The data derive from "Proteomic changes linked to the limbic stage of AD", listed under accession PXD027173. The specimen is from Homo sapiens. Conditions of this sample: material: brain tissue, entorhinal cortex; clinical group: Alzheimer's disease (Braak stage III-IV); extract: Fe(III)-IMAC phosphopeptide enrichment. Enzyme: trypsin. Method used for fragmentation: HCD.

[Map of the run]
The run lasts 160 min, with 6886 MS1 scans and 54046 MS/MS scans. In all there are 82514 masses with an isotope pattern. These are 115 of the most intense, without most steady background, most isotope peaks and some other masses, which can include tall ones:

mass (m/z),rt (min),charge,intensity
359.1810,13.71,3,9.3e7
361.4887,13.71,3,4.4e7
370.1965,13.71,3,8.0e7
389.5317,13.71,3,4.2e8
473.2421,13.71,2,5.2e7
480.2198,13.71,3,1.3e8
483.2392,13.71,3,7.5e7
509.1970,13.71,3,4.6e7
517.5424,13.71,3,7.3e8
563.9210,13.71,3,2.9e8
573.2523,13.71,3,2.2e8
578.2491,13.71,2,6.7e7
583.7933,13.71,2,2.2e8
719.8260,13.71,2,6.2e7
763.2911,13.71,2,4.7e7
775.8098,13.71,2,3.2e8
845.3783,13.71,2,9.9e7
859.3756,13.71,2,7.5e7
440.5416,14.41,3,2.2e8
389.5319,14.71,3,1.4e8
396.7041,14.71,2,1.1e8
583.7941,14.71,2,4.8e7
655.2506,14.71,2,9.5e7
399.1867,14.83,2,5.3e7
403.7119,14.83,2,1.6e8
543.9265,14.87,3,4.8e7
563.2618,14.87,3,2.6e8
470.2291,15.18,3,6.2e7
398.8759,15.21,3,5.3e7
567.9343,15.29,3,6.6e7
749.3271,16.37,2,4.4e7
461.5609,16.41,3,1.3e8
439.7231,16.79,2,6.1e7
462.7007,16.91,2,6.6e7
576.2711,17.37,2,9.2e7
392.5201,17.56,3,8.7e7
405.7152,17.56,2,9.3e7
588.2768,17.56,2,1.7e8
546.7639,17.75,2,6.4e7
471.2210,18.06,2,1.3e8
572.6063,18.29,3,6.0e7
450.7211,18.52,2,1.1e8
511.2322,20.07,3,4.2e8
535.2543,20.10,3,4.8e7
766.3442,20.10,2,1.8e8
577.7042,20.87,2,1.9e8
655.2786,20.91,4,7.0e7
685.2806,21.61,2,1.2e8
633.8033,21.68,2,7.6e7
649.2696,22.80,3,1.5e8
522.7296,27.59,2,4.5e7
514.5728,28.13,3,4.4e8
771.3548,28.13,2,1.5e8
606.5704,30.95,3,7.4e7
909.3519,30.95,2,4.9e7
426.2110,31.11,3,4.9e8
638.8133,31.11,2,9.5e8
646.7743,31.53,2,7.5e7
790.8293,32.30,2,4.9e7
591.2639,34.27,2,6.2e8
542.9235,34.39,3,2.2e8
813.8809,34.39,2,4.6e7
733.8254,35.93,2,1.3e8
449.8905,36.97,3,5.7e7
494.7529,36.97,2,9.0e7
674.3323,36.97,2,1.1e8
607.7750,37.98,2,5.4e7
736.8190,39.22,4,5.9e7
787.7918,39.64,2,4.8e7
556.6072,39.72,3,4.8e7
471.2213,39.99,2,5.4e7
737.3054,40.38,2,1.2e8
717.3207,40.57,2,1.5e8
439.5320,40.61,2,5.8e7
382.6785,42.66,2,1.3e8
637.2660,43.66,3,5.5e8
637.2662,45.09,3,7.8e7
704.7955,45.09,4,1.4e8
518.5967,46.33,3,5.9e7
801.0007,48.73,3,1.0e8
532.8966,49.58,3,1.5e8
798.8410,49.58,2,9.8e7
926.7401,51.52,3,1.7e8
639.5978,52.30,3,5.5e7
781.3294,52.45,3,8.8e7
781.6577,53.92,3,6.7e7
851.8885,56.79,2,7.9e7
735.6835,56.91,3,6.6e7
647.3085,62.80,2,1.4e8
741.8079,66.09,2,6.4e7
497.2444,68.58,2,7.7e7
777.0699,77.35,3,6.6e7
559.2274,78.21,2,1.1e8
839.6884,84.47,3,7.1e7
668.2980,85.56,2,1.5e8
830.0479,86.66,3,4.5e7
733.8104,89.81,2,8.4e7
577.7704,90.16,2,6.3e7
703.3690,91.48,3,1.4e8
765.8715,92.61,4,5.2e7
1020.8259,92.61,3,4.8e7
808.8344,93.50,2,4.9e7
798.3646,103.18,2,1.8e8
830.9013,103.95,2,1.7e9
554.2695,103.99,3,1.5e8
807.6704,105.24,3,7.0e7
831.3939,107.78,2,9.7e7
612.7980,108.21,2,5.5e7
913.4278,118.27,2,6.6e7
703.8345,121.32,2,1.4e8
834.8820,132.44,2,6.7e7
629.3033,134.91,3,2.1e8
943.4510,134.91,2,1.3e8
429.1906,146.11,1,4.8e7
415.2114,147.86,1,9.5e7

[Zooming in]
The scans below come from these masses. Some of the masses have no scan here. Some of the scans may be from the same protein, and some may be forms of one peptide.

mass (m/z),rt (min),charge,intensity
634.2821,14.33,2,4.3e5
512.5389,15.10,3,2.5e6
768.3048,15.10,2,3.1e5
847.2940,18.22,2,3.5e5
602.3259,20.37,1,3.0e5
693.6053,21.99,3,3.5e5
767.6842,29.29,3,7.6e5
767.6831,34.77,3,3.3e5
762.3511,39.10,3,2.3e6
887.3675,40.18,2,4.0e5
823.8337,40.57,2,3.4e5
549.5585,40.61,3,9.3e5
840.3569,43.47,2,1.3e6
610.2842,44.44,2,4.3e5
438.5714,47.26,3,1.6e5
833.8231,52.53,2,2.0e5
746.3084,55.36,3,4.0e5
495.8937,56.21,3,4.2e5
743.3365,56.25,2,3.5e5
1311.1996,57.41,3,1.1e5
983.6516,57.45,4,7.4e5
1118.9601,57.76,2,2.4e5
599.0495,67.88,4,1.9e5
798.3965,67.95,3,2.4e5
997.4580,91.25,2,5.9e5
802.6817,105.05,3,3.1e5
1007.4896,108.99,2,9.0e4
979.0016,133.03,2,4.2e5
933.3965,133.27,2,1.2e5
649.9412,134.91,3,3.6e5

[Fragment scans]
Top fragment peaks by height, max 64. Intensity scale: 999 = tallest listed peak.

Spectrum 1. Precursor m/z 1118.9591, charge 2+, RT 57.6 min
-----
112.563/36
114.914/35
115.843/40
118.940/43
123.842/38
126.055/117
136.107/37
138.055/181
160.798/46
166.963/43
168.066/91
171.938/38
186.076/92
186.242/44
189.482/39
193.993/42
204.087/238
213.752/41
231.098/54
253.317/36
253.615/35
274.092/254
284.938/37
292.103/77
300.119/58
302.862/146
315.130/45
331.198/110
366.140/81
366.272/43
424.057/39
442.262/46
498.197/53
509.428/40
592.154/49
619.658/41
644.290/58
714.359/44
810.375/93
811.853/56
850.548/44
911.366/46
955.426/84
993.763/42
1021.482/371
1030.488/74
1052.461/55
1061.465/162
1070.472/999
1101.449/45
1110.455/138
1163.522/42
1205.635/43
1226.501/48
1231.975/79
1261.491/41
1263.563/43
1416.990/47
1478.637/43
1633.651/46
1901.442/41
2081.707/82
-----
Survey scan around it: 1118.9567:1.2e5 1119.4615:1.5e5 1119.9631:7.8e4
Explained peaks:
mz,ion
331.20,y3
498.20,y4
810.38,y7
231.10,b2
300.12,b3-H2O
644.29,b7-H2O
1110.46,precursor-NH3++
Interpretation: TESVTSGPMSPEGS(ph)PSKS(ph)PSK
Estimated probability: 0.20
Other candidates: TES(ph)VTSGPMSPEGSPSKS(ph)PSK - 0.15; TESVTSGPMS(ph)PEGSPSKS(ph)PSK - 0.10; something unlisted - 0.55
Positional isomers that this scan does not fully resolve.
Protein: Beta-adducin (ADD2, P35612), if the peptide is right

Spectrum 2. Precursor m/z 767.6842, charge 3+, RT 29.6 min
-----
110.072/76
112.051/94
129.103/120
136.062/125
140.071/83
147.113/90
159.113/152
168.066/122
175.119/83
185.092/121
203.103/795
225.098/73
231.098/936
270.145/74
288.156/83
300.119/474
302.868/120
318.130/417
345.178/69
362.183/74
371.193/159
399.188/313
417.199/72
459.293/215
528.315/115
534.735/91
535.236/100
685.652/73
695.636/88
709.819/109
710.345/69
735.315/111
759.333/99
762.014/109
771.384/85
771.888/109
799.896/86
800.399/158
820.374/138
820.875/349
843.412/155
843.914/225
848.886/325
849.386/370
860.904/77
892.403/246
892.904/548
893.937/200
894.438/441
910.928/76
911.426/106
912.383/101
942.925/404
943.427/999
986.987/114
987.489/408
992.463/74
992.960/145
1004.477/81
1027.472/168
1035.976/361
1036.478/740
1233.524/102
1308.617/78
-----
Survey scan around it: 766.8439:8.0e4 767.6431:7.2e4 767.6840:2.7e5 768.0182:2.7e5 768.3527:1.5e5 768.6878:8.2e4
Explained peaks:
mz,ion
147.11,y1
459.29,y4
1308.62,y12
820.37,y15++
848.89,y16++
892.40,y17++
942.93,y18++
992.46,y19++
1035.98,y20++
231.10,b2
318.13,b3
417.20,b4
129.10,y1-H2O
528.32,y5-H3PO4
771.38,y15-H3PO4++
799.90,y16-H3PO4++
843.41,y17-H3PO4++
893.94,y18-H3PO4++
910.93,y18-CH4SO++
986.99,y20-H3PO4++
1027.47,y20-NH3++
300.12,b3-H2O
399.19,b4-H2O
203.10,a2
762.01,precursor-NH3+++
185.09,int(SP)
270.15,int(SVT-H2O)
288.16,int(SVT)
345.18,int(VTSG)
771.89,y15-H3PO4++ isotope
800.40,y16-H3PO4++ isotope
843.91,y17-H3PO4++ isotope
849.39,y16++ isotope
911.43,y18-CH4SO++ isotope
992.96,y19++ isotope
1036.48,y20++ isotope
Interpretation: TESVTSGPM(ox)SPEGSPSKS(ph)PSKK
Estimated probability: 0.75
Other candidates: TESVTSGPM(ox)SPEGS(ph)PSKSPSKK - 0.10; something unlisted - 0.15
Positional isomers that this scan does not fully resolve.
Protein: Beta-adducin (ADD2, P35612)

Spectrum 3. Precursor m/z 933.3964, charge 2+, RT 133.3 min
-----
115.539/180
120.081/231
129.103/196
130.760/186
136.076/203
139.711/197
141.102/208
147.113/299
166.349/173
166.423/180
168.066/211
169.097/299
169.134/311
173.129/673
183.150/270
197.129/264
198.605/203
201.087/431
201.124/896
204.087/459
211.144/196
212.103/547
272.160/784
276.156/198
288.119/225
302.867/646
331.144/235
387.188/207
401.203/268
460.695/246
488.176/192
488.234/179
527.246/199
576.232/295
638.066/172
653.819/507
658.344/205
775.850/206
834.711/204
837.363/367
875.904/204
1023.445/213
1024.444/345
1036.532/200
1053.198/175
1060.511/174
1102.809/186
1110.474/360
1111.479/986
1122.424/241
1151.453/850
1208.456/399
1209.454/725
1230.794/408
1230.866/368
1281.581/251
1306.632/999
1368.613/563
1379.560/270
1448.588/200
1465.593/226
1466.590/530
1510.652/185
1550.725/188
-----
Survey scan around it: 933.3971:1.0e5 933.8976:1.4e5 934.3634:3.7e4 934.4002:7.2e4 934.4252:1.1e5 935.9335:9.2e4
Explained peaks:
mz,ion
147.11,y1
276.16,y2
1208.46,y9
1465.59,y12
201.12,b2
272.16,b3
401.20,b4
488.23,b5
658.34,b7
129.10,y1-H2O
387.19,y3-H2O
837.36,y7-H3PO4
1023.45,y8-H3PO4
1110.47,y9-H3PO4
527.25,b6-H2O
1060.51,b10-H2O
173.13,a2
288.12,int(AES)
120.08,imm. F
Interpretation: SLAESGLSWFS(ph)ESEEK
Estimated probability: 0.60
Other candidates: SLAESGLSWFSES(ph)EEK - 0.40
Positional isomers that this scan does not fully resolve.
Protein: Neuron navigator 1 (NAV1, Q8NEY1)

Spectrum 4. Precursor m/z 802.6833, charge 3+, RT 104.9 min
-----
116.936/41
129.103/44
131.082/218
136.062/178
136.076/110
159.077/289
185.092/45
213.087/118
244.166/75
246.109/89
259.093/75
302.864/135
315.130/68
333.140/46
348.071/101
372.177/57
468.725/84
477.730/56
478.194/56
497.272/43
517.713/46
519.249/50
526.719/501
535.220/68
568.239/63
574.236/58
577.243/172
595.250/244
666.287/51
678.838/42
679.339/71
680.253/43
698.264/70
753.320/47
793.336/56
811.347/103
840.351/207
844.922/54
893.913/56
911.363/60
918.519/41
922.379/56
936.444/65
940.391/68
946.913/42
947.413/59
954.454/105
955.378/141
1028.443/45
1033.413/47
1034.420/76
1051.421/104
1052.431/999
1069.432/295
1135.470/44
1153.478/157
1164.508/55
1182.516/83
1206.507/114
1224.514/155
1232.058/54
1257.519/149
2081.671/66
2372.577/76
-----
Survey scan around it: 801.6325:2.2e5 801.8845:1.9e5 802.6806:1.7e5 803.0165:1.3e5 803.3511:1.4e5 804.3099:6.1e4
Explained peaks:
mz,ion
244.17,y2
595.25,y5
666.29,y6
753.32,y7
840.35,y8
955.38,y9
478.19,y9++
1052.43,y10
526.72,y10++
1153.48,y11
577.24,y11++
1224.51,y12
159.08,b2
246.11,b3
333.14,b4
698.26,b7
811.35,b8
940.39,b9
1069.43,b10
1182.52,b11
129.10,y1-H2O
497.27,y5-H3PO4
954.45,y10-H3PO4
1034.42,y10-H2O
477.73,y10-H3PO4++
517.71,y10-H2O++
1135.47,y11-H2O
568.24,y11-H2O++
1206.51,y12-H2O
946.91,y18-H2O++
947.41,y18-NH3++
1028.44,y19-H2O++
315.13,b4-H2O
680.25,b7-H2O
793.34,b8-H2O
922.38,b9-H2O
1051.42,b10-H2O
1164.51,b11-H2O
131.08,a2
185.09,int(PS)
213.09,int(PD)
259.09,int(EE)
372.18,int(IEE)
136.08,imm. Y
Interpretation: SASSYSDIEEIATPDSSAPSS(ph)PK
Estimated probability: 0.80
Other candidates: SASSYSDIEEIATPDSSAPS(ph)SPK - 0.15
Positional isomers that this scan does not fully resolve.
Protein: Neuron navigator 1 (NAV1, Q8NEY1)

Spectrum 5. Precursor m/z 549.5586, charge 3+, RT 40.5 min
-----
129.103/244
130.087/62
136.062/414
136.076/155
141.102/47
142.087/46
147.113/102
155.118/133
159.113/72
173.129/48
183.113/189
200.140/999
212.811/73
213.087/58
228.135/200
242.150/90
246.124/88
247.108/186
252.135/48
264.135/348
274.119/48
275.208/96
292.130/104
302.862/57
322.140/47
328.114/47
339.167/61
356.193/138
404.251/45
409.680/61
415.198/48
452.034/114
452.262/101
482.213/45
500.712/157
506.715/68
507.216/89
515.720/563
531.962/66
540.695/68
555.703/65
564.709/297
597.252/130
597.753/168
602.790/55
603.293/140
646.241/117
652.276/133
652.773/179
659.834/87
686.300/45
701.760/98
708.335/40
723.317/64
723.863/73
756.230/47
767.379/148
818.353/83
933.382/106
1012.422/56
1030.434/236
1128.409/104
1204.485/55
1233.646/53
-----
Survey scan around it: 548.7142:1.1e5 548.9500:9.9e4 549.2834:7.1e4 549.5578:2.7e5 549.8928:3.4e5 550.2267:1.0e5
Explained peaks:
mz,ion
147.11,y1
275.21,y2
404.25,y3
564.71,y9++
646.24,y10++
228.14,b2
356.19,b3
129.10,y1-H2O
130.09,y1-NH3
818.35,y7-H3PO4
409.68,y7-H3PO4++
933.38,y8-H3PO4
1030.43,y9-H3PO4
515.72,y9-H3PO4++
555.70,y9-H2O++
597.25,y10-H3PO4++
701.76,y11-NH3++
339.17,b3-NH3
200.14,a2
213.09,int(PD)
242.15,int(LQ)
264.14,int(QY-CO)
292.13,int(QY)
328.11,int(PDD)
136.08,imm. Y
597.75,y10-H3PO4++ isotope
Interpretation: NLQYPDDS(ph)DDEKK
Estimated probability: 0.99
Protein: Nectin-1 (NECTIN1, Q15223)

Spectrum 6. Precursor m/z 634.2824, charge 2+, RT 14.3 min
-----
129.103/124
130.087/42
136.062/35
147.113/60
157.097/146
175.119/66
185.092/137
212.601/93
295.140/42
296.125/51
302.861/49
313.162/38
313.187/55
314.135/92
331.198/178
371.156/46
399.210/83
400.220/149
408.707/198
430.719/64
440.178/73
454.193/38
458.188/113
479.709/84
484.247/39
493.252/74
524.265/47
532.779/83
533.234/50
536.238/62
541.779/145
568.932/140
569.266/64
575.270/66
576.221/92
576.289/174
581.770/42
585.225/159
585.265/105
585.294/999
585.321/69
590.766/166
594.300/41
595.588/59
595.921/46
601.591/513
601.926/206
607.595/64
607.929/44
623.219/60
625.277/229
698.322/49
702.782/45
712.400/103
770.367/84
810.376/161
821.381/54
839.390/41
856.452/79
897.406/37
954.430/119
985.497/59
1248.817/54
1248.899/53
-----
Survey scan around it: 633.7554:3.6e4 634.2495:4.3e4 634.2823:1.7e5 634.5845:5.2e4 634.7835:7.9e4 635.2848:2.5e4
Explained peaks:
mz,ion
147.11,y1
331.20,y3
810.38,y7
897.41,y8
954.43,y9
590.77,y11++
185.09,b2
314.14,b3
371.16,b4
458.19,b5
770.37,b8
129.10,y1-H2O
130.09,y1-NH3
313.19,y3-H2O
400.22,y4-H3PO4
712.40,y7-H3PO4
856.45,y9-H3PO4
985.50,y10-H3PO4
493.25,y10-H3PO4++
533.23,y10-H2O++
541.78,y11-H3PO4++
296.13,b3-H2O
440.18,b5-H2O
839.39,b9-H3PO4
157.10,a2
585.29,precursor-H3PO4++
625.28,precursor-H2O++
Interpretation: SPEGSPSKS(ph)PSK
Estimated probability: 0.98
Protein: Beta-adducin (ADD2, P35612) (or a close relative)

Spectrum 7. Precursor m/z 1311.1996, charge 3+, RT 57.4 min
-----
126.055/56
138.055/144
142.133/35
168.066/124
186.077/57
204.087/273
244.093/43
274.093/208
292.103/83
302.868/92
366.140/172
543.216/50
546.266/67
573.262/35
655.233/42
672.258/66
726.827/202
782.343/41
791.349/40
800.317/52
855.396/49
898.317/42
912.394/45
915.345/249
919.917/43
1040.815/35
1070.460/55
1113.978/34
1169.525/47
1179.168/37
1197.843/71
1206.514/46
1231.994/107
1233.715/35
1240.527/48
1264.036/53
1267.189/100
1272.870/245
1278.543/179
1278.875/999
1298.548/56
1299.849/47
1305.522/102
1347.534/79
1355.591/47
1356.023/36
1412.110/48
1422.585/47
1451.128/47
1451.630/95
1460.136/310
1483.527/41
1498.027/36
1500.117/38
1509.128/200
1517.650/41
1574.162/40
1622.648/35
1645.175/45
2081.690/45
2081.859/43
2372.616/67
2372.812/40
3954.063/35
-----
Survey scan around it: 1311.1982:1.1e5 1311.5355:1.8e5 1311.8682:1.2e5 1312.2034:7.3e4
Explained peaks:
mz,ion
546.27,y4
912.39,y7
1070.46,y9
1169.53,y10
1355.59,y12
726.83,y13++
791.35,y14++
855.40,y15++
919.92,y16++
1206.51,y21++
1509.13,y26++
244.09,b2
543.22,b5
672.26,b6
800.32,b7
915.35,b8
782.34,y14-H2O++
1460.14,y26-H3PO4++
1500.12,y26-H2O++
1517.65,y27-H3PO4++
655.23,b6-NH3
898.32,b8-NH3
1422.59,b13-H3PO4
1278.54,precursor-H3PO4+++
1305.52,precursor-NH3+++
Interpretation: DQGNQEQDPNIS(ph)NGEEEEEKEPGEVGTHNDNQER
Estimated probability: 0.90
Protein: SPARC-like protein 1 (SPARCL1, Q14515)

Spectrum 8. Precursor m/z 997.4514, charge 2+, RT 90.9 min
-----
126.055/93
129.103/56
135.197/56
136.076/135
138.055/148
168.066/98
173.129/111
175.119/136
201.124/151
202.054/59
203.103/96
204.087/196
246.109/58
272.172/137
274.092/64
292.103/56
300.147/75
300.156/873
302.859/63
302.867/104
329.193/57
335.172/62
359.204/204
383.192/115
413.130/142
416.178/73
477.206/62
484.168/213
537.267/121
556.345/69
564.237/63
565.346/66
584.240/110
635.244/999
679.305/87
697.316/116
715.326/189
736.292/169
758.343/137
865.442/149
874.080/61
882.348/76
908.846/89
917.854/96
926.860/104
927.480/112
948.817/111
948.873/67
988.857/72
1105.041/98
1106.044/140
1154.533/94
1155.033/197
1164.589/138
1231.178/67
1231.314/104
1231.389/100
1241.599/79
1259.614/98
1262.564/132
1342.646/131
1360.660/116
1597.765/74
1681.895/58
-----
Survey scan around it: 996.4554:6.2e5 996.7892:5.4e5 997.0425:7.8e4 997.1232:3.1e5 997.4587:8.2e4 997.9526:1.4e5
Explained peaks: -
Interpretation: no confident match

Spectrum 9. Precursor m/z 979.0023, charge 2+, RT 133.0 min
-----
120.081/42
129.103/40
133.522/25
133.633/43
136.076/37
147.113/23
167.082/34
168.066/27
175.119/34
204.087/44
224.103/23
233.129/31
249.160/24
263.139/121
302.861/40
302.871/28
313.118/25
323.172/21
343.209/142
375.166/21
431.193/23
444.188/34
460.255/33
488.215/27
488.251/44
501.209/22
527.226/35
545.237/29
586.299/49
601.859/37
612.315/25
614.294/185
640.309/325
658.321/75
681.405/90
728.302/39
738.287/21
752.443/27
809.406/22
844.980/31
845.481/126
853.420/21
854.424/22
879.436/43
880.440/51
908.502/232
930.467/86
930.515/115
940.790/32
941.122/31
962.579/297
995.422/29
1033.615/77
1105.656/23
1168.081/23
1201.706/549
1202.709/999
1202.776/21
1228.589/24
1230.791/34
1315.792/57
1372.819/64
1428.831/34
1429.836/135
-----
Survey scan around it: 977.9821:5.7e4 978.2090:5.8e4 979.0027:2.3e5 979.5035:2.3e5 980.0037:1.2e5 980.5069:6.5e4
Explained peaks:
mz,ion
175.12,y1
343.21,y3
681.41,y7
752.44,y8
962.58,y10
1033.62,y11
1201.71,y13
1428.83,y16
844.98,y18++
995.42,b10
431.19,b4-H3PO4
488.22,b5-H3PO4
545.24,b6-H3PO4
658.32,b7-H3PO4
738.29,b7-H2O
375.17,int(PYGG)
488.25,int(PYGGL)
136.08,imm. Y
Interpretation: TS(ph)PYGGLPAAPLAGPALPAR
Estimated probability: 0.75
Other candidates: T(ph)SPYGGLPAAPLAGPALPAR - 0.20
Positional isomers that this scan does not fully resolve.
Protein: Potassium/sodium hyperpolarization-activated cyclic nucleotide-gated channel 2 (HCN2, Q9UL51)

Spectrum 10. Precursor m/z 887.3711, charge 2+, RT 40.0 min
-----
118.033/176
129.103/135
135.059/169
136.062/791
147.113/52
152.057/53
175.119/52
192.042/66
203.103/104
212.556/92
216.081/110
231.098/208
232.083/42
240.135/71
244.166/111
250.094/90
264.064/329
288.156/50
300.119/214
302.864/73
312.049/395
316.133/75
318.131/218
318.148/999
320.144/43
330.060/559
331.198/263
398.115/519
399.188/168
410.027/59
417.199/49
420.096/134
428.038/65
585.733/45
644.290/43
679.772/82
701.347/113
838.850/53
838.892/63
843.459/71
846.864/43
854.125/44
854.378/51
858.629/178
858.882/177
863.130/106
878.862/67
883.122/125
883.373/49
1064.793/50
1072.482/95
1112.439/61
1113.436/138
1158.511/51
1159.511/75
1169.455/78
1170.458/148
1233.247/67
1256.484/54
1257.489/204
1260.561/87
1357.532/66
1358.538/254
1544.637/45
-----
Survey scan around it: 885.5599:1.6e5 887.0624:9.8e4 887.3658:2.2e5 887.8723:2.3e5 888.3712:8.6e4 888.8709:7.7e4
Explained peaks:
mz,ion
147.11,y1
331.20,y3
701.35,y7
1112.44,y10
1169.46,y11
1256.48,y12
1357.53,y13
231.10,b2
318.13,b3
417.20,b4
129.10,y1-H2O
1158.51,y12-H3PO4
300.12,b3-H2O
399.19,b4-H2O
644.29,b7-H2O
203.10,a2
288.16,int(SVT)
Interpretation: TESVTSGPM(ox)S(ph)PEGSPSK
Estimated probability: 0.95
Protein: Beta-adducin (ADD2, P35612)

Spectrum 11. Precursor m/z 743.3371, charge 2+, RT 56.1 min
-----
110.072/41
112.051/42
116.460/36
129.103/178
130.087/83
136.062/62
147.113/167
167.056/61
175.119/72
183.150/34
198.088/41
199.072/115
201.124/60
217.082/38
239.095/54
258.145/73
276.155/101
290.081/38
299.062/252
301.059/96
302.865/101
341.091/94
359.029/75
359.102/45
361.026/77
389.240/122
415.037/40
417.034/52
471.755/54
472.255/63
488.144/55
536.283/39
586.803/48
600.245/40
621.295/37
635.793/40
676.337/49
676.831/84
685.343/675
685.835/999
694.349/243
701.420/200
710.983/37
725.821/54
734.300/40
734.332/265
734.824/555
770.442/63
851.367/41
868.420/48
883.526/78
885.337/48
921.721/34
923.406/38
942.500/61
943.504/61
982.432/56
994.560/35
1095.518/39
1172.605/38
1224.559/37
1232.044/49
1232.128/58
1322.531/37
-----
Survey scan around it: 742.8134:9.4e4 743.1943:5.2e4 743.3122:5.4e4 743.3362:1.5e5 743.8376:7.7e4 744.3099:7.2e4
Explained peaks:
mz,ion
147.11,y1
276.16,y2
389.24,y3
701.42,y6
868.42,y7
635.79,y10++
129.10,y1-H2O
130.09,y1-NH3
258.15,y2-H2O
770.44,y7-H3PO4
883.53,y8-H3PO4
1172.61,y10-H3PO4
586.80,y10-H3PO4++
198.09,b2-H2O
199.07,b2-NH3
359.10,b3-NH3
488.14,b4-NH3
600.25,b5-H2O
1322.53,b11-NH3
621.30,b11-H3PO4++
694.35,precursor-H3PO4++
734.33,precursor-H2O++
734.82,precursor-NH3++
Interpretation: QSC(cam)ELS(ph)PSKLEK
Estimated probability: 0.99
Protein: Ras GTPase-activating protein 1 (RASA1, P20936)

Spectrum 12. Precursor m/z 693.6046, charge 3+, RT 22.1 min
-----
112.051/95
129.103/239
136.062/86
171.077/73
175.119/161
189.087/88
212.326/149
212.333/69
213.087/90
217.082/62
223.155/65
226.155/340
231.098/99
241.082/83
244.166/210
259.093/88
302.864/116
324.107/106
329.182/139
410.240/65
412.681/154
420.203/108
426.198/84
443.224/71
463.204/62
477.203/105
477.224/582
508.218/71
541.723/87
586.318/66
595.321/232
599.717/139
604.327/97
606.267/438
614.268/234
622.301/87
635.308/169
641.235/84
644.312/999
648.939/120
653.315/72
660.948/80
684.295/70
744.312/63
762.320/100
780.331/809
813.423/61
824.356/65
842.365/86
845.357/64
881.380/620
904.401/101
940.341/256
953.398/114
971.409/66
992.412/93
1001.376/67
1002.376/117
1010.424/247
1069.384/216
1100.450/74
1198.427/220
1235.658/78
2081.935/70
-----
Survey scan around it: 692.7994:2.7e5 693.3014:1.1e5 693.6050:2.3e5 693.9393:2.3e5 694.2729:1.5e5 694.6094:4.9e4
Explained peaks:
mz,ion
175.12,y1
420.20,y3
477.22,y4
606.27,y5
780.33,y7
881.38,y8
1010.42,y9
329.18,b3
443.22,b4
940.34,b8
1069.38,b9
1198.43,b10
599.72,b10++
762.32,y7-H2O
992.41,y9-H2O
426.20,b4-NH3
842.37,b8-H3PO4
971.41,b9-H3PO4
1100.45,b10-H3PO4
641.24,b11-H2O++
660.95,precursor-H3PO4+++
171.08,int(TS-H2O)
189.09,int(TS)
213.09,int(ET-H2O)
217.08,int(SE)
231.10,int(ET)
241.08,int(EE-H2O)
259.09,int(EE)
Interpretation: KAENS(ph)SNEEETSSEGNMR
Estimated probability: 0.60
Other candidates: KAENSS(ph)NEEETSSEGNMR - 0.40
Positional isomers that this scan does not fully resolve.
Protein: SPARC-like protein 1 (SPARCL1, Q14515)

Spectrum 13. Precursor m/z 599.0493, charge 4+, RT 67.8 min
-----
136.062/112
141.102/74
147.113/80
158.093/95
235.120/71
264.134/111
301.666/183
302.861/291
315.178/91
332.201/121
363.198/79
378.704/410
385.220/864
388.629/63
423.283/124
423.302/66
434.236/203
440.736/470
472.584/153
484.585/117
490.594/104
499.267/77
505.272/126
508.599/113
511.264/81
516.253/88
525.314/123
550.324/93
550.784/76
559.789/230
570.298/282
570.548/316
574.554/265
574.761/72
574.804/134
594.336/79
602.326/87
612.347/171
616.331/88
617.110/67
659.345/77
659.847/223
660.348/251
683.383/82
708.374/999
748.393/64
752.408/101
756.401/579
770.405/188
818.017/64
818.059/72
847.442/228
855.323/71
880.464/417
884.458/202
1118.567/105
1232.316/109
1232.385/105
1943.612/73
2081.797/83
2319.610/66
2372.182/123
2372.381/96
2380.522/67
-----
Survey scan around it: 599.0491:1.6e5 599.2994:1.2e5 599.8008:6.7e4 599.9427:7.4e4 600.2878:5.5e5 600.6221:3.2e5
Explained peaks:
mz,ion
363.20,y3
434.24,y4
505.27,y5
602.33,y6
301.67,y6++
659.35,y7
756.40,y8
378.70,y8++
884.46,y10
511.26,y11++
1118.57,y12
559.79,y12++
616.33,y13++
659.85,y14++
708.37,y15++
472.58,y15+++
315.18,b3
158.09,b3++
525.31,b5
612.35,b6
683.38,b7
550.78,y12-H2O++
594.34,b6-H2O
752.41,b8-H3PO4
880.46,b9-H3PO4
440.74,b9-H3PO4++
770.41,b16-H3PO4++
847.44,b18-H3PO4++
574.55,precursor-H3PO4++++
235.12,int(PH)
574.80,precursor-H3PO4++++ isotope
660.35,y14++ isotope
Interpretation: ASRPLSAS(ph)QPSLPHGAPGPAASTR
Estimated probability: 0.99
Protein: Potassium/sodium hyperpolarization-activated cyclic nucleotide-gated channel 2 (HCN2, Q9UL51)

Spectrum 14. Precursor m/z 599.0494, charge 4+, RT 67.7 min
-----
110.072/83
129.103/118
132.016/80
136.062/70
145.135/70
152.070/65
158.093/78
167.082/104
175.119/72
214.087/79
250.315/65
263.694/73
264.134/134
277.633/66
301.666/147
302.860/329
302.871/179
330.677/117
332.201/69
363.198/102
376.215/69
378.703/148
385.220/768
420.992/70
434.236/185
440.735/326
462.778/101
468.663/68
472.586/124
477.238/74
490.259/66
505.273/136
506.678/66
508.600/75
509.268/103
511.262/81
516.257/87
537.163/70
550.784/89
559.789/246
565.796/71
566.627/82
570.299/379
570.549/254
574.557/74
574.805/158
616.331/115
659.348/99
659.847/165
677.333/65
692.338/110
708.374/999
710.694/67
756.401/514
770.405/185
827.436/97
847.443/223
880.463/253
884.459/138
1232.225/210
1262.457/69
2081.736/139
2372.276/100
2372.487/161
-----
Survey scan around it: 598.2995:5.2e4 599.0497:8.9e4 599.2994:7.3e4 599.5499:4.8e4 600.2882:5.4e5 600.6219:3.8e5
Explained peaks:
mz,ion
175.12,y1
363.20,y3
434.24,y4
505.27,y5
301.67,y6++
659.35,y7
756.40,y8
378.70,y8++
827.44,y9
884.46,y10
511.26,y11++
559.79,y12++
616.33,y13++
659.85,y14++
708.37,y15++
472.59,y15+++
158.09,y1-NH3
550.78,y12-H2O++
880.46,b9-H3PO4
440.74,b9-H3PO4++
770.41,b16-H3PO4++
847.44,b18-H3PO4++
574.56,precursor-H3PO4++++
110.07,imm. H
574.81,precursor-H3PO4++++ isotope
Interpretation: AS(ph)RPLSASQPSLPHGAPGPAASTR
Estimated probability: 0.45
Other candidates: ASRPLS(ph)ASQPSLPHGAPGPAASTR - 0.30; ASRPLSAS(ph)QPSLPHGAPGPAASTR - 0.20
Positional isomers that this scan does not fully resolve.
Protein: Potassium/sodium hyperpolarization-activated cyclic nucleotide-gated channel 2 (HCN2, Q9UL51)

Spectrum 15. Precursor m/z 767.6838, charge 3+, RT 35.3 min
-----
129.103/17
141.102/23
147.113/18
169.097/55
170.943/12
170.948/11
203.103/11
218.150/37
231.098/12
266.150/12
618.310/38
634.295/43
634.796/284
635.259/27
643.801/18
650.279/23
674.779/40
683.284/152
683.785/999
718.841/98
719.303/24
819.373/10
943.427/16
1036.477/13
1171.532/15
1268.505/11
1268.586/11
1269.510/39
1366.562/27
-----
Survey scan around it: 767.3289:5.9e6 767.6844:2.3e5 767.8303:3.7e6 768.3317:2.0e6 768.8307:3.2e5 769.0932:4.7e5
Explained peaks:
mz,ion
147.11,y1
231.10,b2
129.10,y1-H2O
203.10,a2
Interpretation: TESVTSGPM(ox)SPEGSPSKS(ph)PSKK
Estimated probability: 0.20
Other candidates: TESVTSGPM(ox)SPEGS(ph)PSKSPSKK - 0.10; TESVTSGPM(ox)S(ph)PEGSPSKSPSKK - 0.10; something unlisted - 0.60
Positional isomers that this scan does not fully resolve.
Protein: Beta-adducin (ADD2, P35612), if the peptide is right

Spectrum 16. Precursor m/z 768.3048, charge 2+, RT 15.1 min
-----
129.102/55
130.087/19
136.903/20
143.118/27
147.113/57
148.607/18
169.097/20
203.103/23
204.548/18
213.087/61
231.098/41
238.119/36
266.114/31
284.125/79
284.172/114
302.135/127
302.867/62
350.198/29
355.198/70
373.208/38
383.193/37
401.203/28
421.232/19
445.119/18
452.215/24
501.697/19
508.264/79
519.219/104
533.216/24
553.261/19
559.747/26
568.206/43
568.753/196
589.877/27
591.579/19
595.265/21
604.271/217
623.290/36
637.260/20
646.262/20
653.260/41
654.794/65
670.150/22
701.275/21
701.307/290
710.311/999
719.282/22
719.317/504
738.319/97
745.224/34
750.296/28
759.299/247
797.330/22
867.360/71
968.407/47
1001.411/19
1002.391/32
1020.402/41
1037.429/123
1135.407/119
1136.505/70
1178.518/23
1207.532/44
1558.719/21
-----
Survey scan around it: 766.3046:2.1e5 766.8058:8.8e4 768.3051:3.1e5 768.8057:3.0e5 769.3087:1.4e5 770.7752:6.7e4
Explained peaks:
mz,ion
147.11,y1
284.17,y2
421.23,y3
508.26,y4
623.29,y5
738.32,y6
867.36,y7
968.41,y8
1135.41,y9
653.26,y11++
231.10,b2
302.14,b3
401.20,b4
568.21,b5
129.10,y1-H2O
130.09,y1-NH3
1037.43,y9-H3PO4
519.22,y9-H3PO4++
1136.51,y10-H3PO4
568.75,y10-H3PO4++
1207.53,y11-H3PO4
604.27,y11-H3PO4++
654.79,y12-H3PO4++
213.09,b2-H2O
284.13,b3-H2O
383.19,b4-H2O
646.26,b12-H3PO4++
203.10,a2
373.21,a4
719.32,precursor-H3PO4++
759.30,precursor-H2O++
Interpretation: ETAVS(ph)TEDDSHHK
Estimated probability: 0.95
Protein: SPARC-like protein 1 (SPARCL1, Q14515)

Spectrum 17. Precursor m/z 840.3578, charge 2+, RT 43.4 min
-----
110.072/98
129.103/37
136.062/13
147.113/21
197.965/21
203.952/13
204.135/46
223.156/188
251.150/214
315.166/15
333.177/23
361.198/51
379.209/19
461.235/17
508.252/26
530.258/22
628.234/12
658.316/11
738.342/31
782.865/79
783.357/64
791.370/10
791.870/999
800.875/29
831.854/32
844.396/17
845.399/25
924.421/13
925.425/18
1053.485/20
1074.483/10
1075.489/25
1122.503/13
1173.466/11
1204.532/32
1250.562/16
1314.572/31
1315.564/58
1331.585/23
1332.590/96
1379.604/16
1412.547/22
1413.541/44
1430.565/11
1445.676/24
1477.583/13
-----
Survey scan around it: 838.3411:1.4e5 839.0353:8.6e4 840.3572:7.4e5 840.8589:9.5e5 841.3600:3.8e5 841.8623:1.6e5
Explained peaks:
mz,ion
147.11,y1
204.14,y2
333.18,y3
461.24,y4
628.23,y5
251.15,b2
379.21,b3
508.25,b4
738.34,b6
924.42,b7
129.10,y1-H2O
315.17,y3-H2O
530.26,y5-H3PO4
658.32,y6-H3PO4
844.40,y7-H3PO4
1074.48,y9-H3PO4
1331.59,y11-H3PO4
1412.55,y11-NH3
361.20,b3-H2O
223.16,a2
791.37,precursor-H3PO4++
110.07,imm. H
Interpretation: HIQETEWQS(ph)QEGK
Estimated probability: 0.99
Protein: SPARC-like protein 1 (SPARCL1, Q14515)

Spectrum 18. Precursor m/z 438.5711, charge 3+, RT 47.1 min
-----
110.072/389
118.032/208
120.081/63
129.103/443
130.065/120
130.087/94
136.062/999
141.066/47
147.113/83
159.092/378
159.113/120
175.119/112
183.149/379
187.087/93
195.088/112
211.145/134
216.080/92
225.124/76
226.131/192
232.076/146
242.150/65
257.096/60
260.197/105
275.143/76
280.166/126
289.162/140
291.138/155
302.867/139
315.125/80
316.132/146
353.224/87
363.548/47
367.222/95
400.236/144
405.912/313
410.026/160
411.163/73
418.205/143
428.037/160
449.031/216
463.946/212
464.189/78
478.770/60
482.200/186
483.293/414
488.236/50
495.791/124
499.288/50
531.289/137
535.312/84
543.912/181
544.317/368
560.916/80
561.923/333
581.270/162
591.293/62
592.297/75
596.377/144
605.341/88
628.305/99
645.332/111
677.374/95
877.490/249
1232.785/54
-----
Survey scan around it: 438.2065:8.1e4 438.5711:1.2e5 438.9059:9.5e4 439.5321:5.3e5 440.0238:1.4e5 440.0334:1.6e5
Explained peaks:
mz,ion
147.11,y1
260.20,y2
581.27,y5
291.14,y5++
488.24,y9++
596.38,b6
367.22,b7++
129.10,y1-H2O
130.09,y1-NH3
483.29,y5-H3PO4
242.15,y5-H3PO4++
677.37,y7-H3PO4
877.49,y9-H3PO4
495.79,y10-H3PO4++
544.32,y11-H3PO4++
478.77,b10-H3PO4++
535.31,b11-H3PO4++
405.91,precursor-H3PO4+++
605.34,int(PISLGH)
110.07,imm. H
Interpretation: KPISLGHPGS(ph)LK
Estimated probability: 0.99
Protein: Neuron navigator 1 (NAV1, Q8NEY1)

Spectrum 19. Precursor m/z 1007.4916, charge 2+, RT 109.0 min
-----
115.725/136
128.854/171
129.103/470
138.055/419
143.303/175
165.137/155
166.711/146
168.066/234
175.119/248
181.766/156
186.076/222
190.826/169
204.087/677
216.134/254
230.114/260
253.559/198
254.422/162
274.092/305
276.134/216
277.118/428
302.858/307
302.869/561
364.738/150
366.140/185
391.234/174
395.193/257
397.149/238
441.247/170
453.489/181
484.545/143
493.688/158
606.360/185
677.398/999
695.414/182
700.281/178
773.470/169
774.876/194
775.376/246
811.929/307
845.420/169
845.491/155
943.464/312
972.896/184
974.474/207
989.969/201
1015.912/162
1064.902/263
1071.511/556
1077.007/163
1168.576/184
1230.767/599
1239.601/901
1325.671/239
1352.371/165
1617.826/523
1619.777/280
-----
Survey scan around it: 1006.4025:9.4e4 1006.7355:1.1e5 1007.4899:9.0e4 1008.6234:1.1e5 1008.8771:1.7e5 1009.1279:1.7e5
Explained peaks:
mz,ion
395.19,y3
1071.51,y10
1239.60,y12
1617.83,y16
216.13,b2
397.15,b3
775.38,b7
943.46,b9
1168.58,b11
774.88,b15++
1619.78,b16
276.13,y2-H2O
277.12,y2-NH3
606.36,b6-H3PO4
677.40,b7-H3PO4
845.49,b9-H3PO4
811.93,b17-H3PO4++
230.11,int(TQ)
Interpretation: SKT(ph)PPLAPAPQGPPEATQF
Estimated probability: 0.80
Other candidates: S(ph)KTPPLAPAPQGPPEATQF - 0.15
Positional isomers that this scan does not fully resolve.
Protein: Adenomatous polyposis coli protein 2 (APC2, O95996)

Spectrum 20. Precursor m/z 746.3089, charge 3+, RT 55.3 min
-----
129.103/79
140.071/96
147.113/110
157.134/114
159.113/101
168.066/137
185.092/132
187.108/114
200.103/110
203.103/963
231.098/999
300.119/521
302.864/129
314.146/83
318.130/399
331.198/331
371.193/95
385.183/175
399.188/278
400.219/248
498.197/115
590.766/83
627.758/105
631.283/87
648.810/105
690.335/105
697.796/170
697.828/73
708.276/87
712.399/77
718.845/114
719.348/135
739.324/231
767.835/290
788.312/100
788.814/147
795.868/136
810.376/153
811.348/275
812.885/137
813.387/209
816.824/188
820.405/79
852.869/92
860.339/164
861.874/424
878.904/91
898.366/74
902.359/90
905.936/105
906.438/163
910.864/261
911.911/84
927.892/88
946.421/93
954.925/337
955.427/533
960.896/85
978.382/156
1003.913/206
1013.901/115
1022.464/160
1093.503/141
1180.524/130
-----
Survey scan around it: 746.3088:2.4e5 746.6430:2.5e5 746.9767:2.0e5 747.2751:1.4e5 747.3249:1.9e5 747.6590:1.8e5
Relative to scan 6, this peptide measures about 969.35 Da heavier. Recurring here: that scan's y1, y3, y7 and y11++.
Explained peaks:
mz,ion
147.11,y1
331.20,y3
498.20,y4
810.38,y7
1180.52,y11
590.77,y11++
788.31,y14++
816.82,y15++
860.34,y16++
910.86,y17++
1003.91,y19++
231.10,b2
318.13,b3
129.10,y1-H2O
400.22,y4-H3PO4
712.40,y7-H3PO4
739.32,y14-H3PO4++
767.84,y15-H3PO4++
811.35,y16-H3PO4++
861.87,y17-H3PO4++
954.93,y19-H3PO4++
300.12,b3-H2O
399.19,b4-H2O
203.10,a2
159.11,int(SV-CO)
185.09,int(SP)
187.11,int(SV)
788.81,y14++ isotope
955.43,y19-H3PO4++ isotope
Interpretation: TESVTSGPMS(ph)PEGSPSKS(ph)PSK
Estimated probability: 0.95
Protein: Beta-adducin (ADD2, P35612)

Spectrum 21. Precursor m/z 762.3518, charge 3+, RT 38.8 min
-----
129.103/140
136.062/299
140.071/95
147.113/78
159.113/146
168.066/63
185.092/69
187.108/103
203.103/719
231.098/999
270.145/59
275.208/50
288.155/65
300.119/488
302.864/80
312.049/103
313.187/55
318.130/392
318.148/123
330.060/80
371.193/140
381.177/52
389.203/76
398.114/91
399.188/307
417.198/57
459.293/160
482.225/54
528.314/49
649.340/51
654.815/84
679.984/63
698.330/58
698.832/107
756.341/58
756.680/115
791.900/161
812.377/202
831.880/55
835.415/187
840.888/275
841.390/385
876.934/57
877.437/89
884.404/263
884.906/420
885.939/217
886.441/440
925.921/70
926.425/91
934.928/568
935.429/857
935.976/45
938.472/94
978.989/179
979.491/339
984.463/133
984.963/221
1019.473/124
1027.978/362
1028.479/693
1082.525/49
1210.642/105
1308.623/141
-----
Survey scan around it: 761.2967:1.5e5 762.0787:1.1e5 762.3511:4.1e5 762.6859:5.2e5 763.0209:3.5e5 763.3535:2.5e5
Compared with scan 20, the neutral mass is about 48.13 Da heavier. Shared peaks include scan 20's b2, b3 and y1. Moved by the same mass, divided by the ion's charge: that scan's y14++ to 812.38 (y15++ here), y15++ to 840.89 (y16++ here), y16++ to 884.40 (y17++ here), y17++ to 934.93 (y18++ here), y19++ to 1027.98 (y20++ here).
Explained peaks:
mz,ion
147.11,y1
275.21,y2
459.29,y4
938.47,y8
1082.53,y10
1308.62,y12
654.82,y12++
698.33,y13++
812.38,y15++
840.89,y16++
884.40,y17++
934.93,y18++
984.46,y19++
1027.98,y20++
231.10,b2
318.13,b3
417.20,b4
129.10,y1-H2O
528.31,y5-H3PO4
1210.64,y12-H3PO4
649.34,y13-H3PO4++
791.90,y16-H3PO4++
831.88,y16-H2O++
835.42,y17-H3PO4++
885.94,y18-H3PO4++
925.92,y18-H2O++
978.99,y20-H3PO4++
1019.47,y20-NH3++
300.12,b3-H2O
399.19,b4-H2O
203.10,a2
389.20,a4
756.34,precursor-H2O+++
756.68,precursor-NH3+++
159.11,int(SV-CO)
185.09,int(SP)
187.11,int(SV)
270.15,int(SVT-H2O)
288.16,int(SVT)
313.19,int(PSK)
841.39,y16++ isotope
884.91,y17++ isotope
886.44,y18-H3PO4++ isotope
926.43,y18-H2O++ isotope
935.43,y18++ isotope
979.49,y20-H3PO4++ isotope
984.96,y19++ isotope
1028.48,y20++ isotope
Interpretation: TESVTSGPMSPEGSPSKS(ph)PSKK
Estimated probability: 0.95
Protein: Beta-adducin (ADD2, P35612)

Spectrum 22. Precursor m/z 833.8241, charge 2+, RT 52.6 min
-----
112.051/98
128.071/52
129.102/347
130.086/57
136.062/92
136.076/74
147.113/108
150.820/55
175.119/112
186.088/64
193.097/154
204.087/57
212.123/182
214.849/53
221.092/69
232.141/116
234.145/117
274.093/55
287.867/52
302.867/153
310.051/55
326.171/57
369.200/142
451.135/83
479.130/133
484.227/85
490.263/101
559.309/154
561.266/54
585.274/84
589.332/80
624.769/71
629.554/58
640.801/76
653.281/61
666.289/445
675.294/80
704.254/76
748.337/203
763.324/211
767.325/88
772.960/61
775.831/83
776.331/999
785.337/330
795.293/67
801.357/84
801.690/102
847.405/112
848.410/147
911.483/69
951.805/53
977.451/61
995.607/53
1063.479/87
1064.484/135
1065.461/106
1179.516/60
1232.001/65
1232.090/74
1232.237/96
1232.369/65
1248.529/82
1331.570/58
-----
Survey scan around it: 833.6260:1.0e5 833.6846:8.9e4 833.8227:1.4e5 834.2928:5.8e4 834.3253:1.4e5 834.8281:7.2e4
Explained peaks:
mz,ion
175.12,y1
232.14,y2
369.20,y3
484.23,y4
585.27,y5
748.34,y6
847.41,y7
1063.48,y9
221.09,b2
193.10,a2
136.08,imm. Y
Interpretation: GYTS(ph)DSEVYTDHGR
Estimated probability: 0.60
Other candidates: GYT(ph)SDSEVYTDHGR - 0.30
Positional isomers that this scan does not fully resolve.
Protein: Golgi-specific brefeldin A-resistance guanine nucleotide exchange factor 1 (GBF1, Q92538)

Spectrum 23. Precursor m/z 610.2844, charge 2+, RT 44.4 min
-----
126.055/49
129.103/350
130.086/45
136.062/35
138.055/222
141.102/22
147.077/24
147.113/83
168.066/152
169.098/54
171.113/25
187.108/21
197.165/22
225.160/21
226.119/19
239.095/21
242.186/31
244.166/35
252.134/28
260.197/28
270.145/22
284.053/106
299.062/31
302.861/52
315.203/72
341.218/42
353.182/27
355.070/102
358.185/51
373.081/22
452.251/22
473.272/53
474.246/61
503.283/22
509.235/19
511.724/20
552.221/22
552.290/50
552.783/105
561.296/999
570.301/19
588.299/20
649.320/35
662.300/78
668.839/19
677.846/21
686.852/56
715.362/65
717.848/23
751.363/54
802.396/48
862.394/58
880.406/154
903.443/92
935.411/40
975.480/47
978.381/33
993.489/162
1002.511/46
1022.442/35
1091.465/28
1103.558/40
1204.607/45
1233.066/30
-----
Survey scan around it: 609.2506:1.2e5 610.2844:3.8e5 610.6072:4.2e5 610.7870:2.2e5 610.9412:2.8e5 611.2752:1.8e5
Explained peaks:
mz,ion
147.11,y1
260.20,y2
978.38,y8
1091.47,y9
242.19,b2
649.32,b5
129.10,y1-H2O
130.09,y1-NH3
473.27,y5-H3PO4
588.30,y6-H3PO4
751.36,y7-H3PO4
880.41,y8-H3PO4
993.49,y9-H3PO4
225.16,b2-NH3
862.39,b8-H3PO4
975.48,b9-H3PO4
561.30,precursor-H3PO4++
Interpretation: KLEYDS(ph)GSLK
Estimated probability: 0.50
Other candidates: KLEYDSGS(ph)LK - 0.45
Positional isomers that this scan does not fully resolve.
Protein: Neuron navigator 1 (NAV1, Q8NEY1)

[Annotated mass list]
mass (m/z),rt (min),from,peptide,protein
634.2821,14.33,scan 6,SPEGSPSKS(ph)PSK,ADD2 (or a close relative)
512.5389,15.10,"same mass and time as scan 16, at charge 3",ETAVS(ph)TEDDSHHK,SPARCL1
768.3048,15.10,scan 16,ETAVS(ph)TEDDSHHK,SPARCL1
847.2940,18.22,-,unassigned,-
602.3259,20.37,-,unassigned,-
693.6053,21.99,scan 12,KAENS(ph)SNEEETSSEGNMR (site uncertain),SPARCL1
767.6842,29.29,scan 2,TESVTSGPM(ox)SPEGSPSKS(ph)PSKK (site uncertain),ADD2
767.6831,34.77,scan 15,TESVTSGPM(ox)SPEGSPSKS(ph)PSKK (only a guess),"ADD2, if the peptide is right"
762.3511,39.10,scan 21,TESVTSGPMSPEGSPSKS(ph)PSKK,ADD2
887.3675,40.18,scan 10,TESVTSGPM(ox)S(ph)PEGSPSK,ADD2
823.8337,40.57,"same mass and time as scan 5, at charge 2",NLQYPDDS(ph)DDEKK,NECTIN1
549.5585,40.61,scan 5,NLQYPDDS(ph)DDEKK,NECTIN1
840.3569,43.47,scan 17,HIQETEWQS(ph)QEGK,SPARCL1
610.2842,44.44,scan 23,KLEYDS(ph)GSLK (site uncertain),NAV1
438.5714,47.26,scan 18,KPISLGHPGS(ph)LK,NAV1
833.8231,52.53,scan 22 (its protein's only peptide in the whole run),GYTS(ph)DSEVYTDHGR (site uncertain),GBF1 (rests on one peptide)
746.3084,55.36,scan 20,TESVTSGPMS(ph)PEGSPSKS(ph)PSK,ADD2
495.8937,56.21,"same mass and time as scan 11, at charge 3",QSC(cam)ELS(ph)PSKLEK,RASA1
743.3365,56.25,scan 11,QSC(cam)ELS(ph)PSKLEK,RASA1
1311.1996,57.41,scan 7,DQGNQEQDPNIS(ph)NGEEEEEKEPGEVGTHNDNQER,SPARCL1
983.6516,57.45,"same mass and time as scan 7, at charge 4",DQGNQEQDPNIS(ph)NGEEEEEKEPGEVGTHNDNQER,SPARCL1
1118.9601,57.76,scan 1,TESVTSGPMSPEGS(ph)PSKS(ph)PSK (only a guess),"ADD2, if the peptide is right"
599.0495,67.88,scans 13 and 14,ASRPLSAS(ph)QPSLPHGAPGPAASTR,HCN2
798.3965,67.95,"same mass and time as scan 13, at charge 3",ASRPLSAS(ph)QPSLPHGAPGPAASTR,HCN2
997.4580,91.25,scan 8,unassigned,-
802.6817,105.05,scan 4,SASSYSDIEEIATPDSSAPSS(ph)PK (site uncertain),NAV1
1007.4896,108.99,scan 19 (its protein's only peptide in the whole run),SKT(ph)PPLAPAPQGPPEATQF (site uncertain),APC2 (rests on one peptide)
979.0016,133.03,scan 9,TS(ph)PYGGLPAAPLAGPALPAR (site uncertain),HCN2
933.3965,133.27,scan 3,SLAESGLSWFS(ph)ESEEK (site uncertain),NAV1
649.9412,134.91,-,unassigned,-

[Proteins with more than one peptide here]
- Scans 2, 6, 10, 20 and 21: 4 peptides of Beta-adducin (ADD2, P35612). These scans cover residues 684-705 of its 726 residues. 1 of the peptides could also come from a close relative. Scans 1 and 15 may belong here too.
- Scans 3, 4, 18 and 23: 4 peptides of Neuron navigator 1 (NAV1, Q8NEY1). These scans cover residues 464-479, 483-492, 519-530 and 1233-1255 of its 1877 residues.
- Scans 7, 12, 16 and 17: 4 peptides of SPARC-like protein 1 (SPARCL1, Q14515). These scans cover residues 55-67, 187-220, 287-299 and 409-426 of its 664 residues.
- Scans 9, 13 and 14: 2 peptides of Potassium/sodium hyperpolarization-activated cyclic nucleotide-gated channel 2 (HCN2, Q9UL51). These scans cover residues 792-811 and 816-839 of its 889 residues.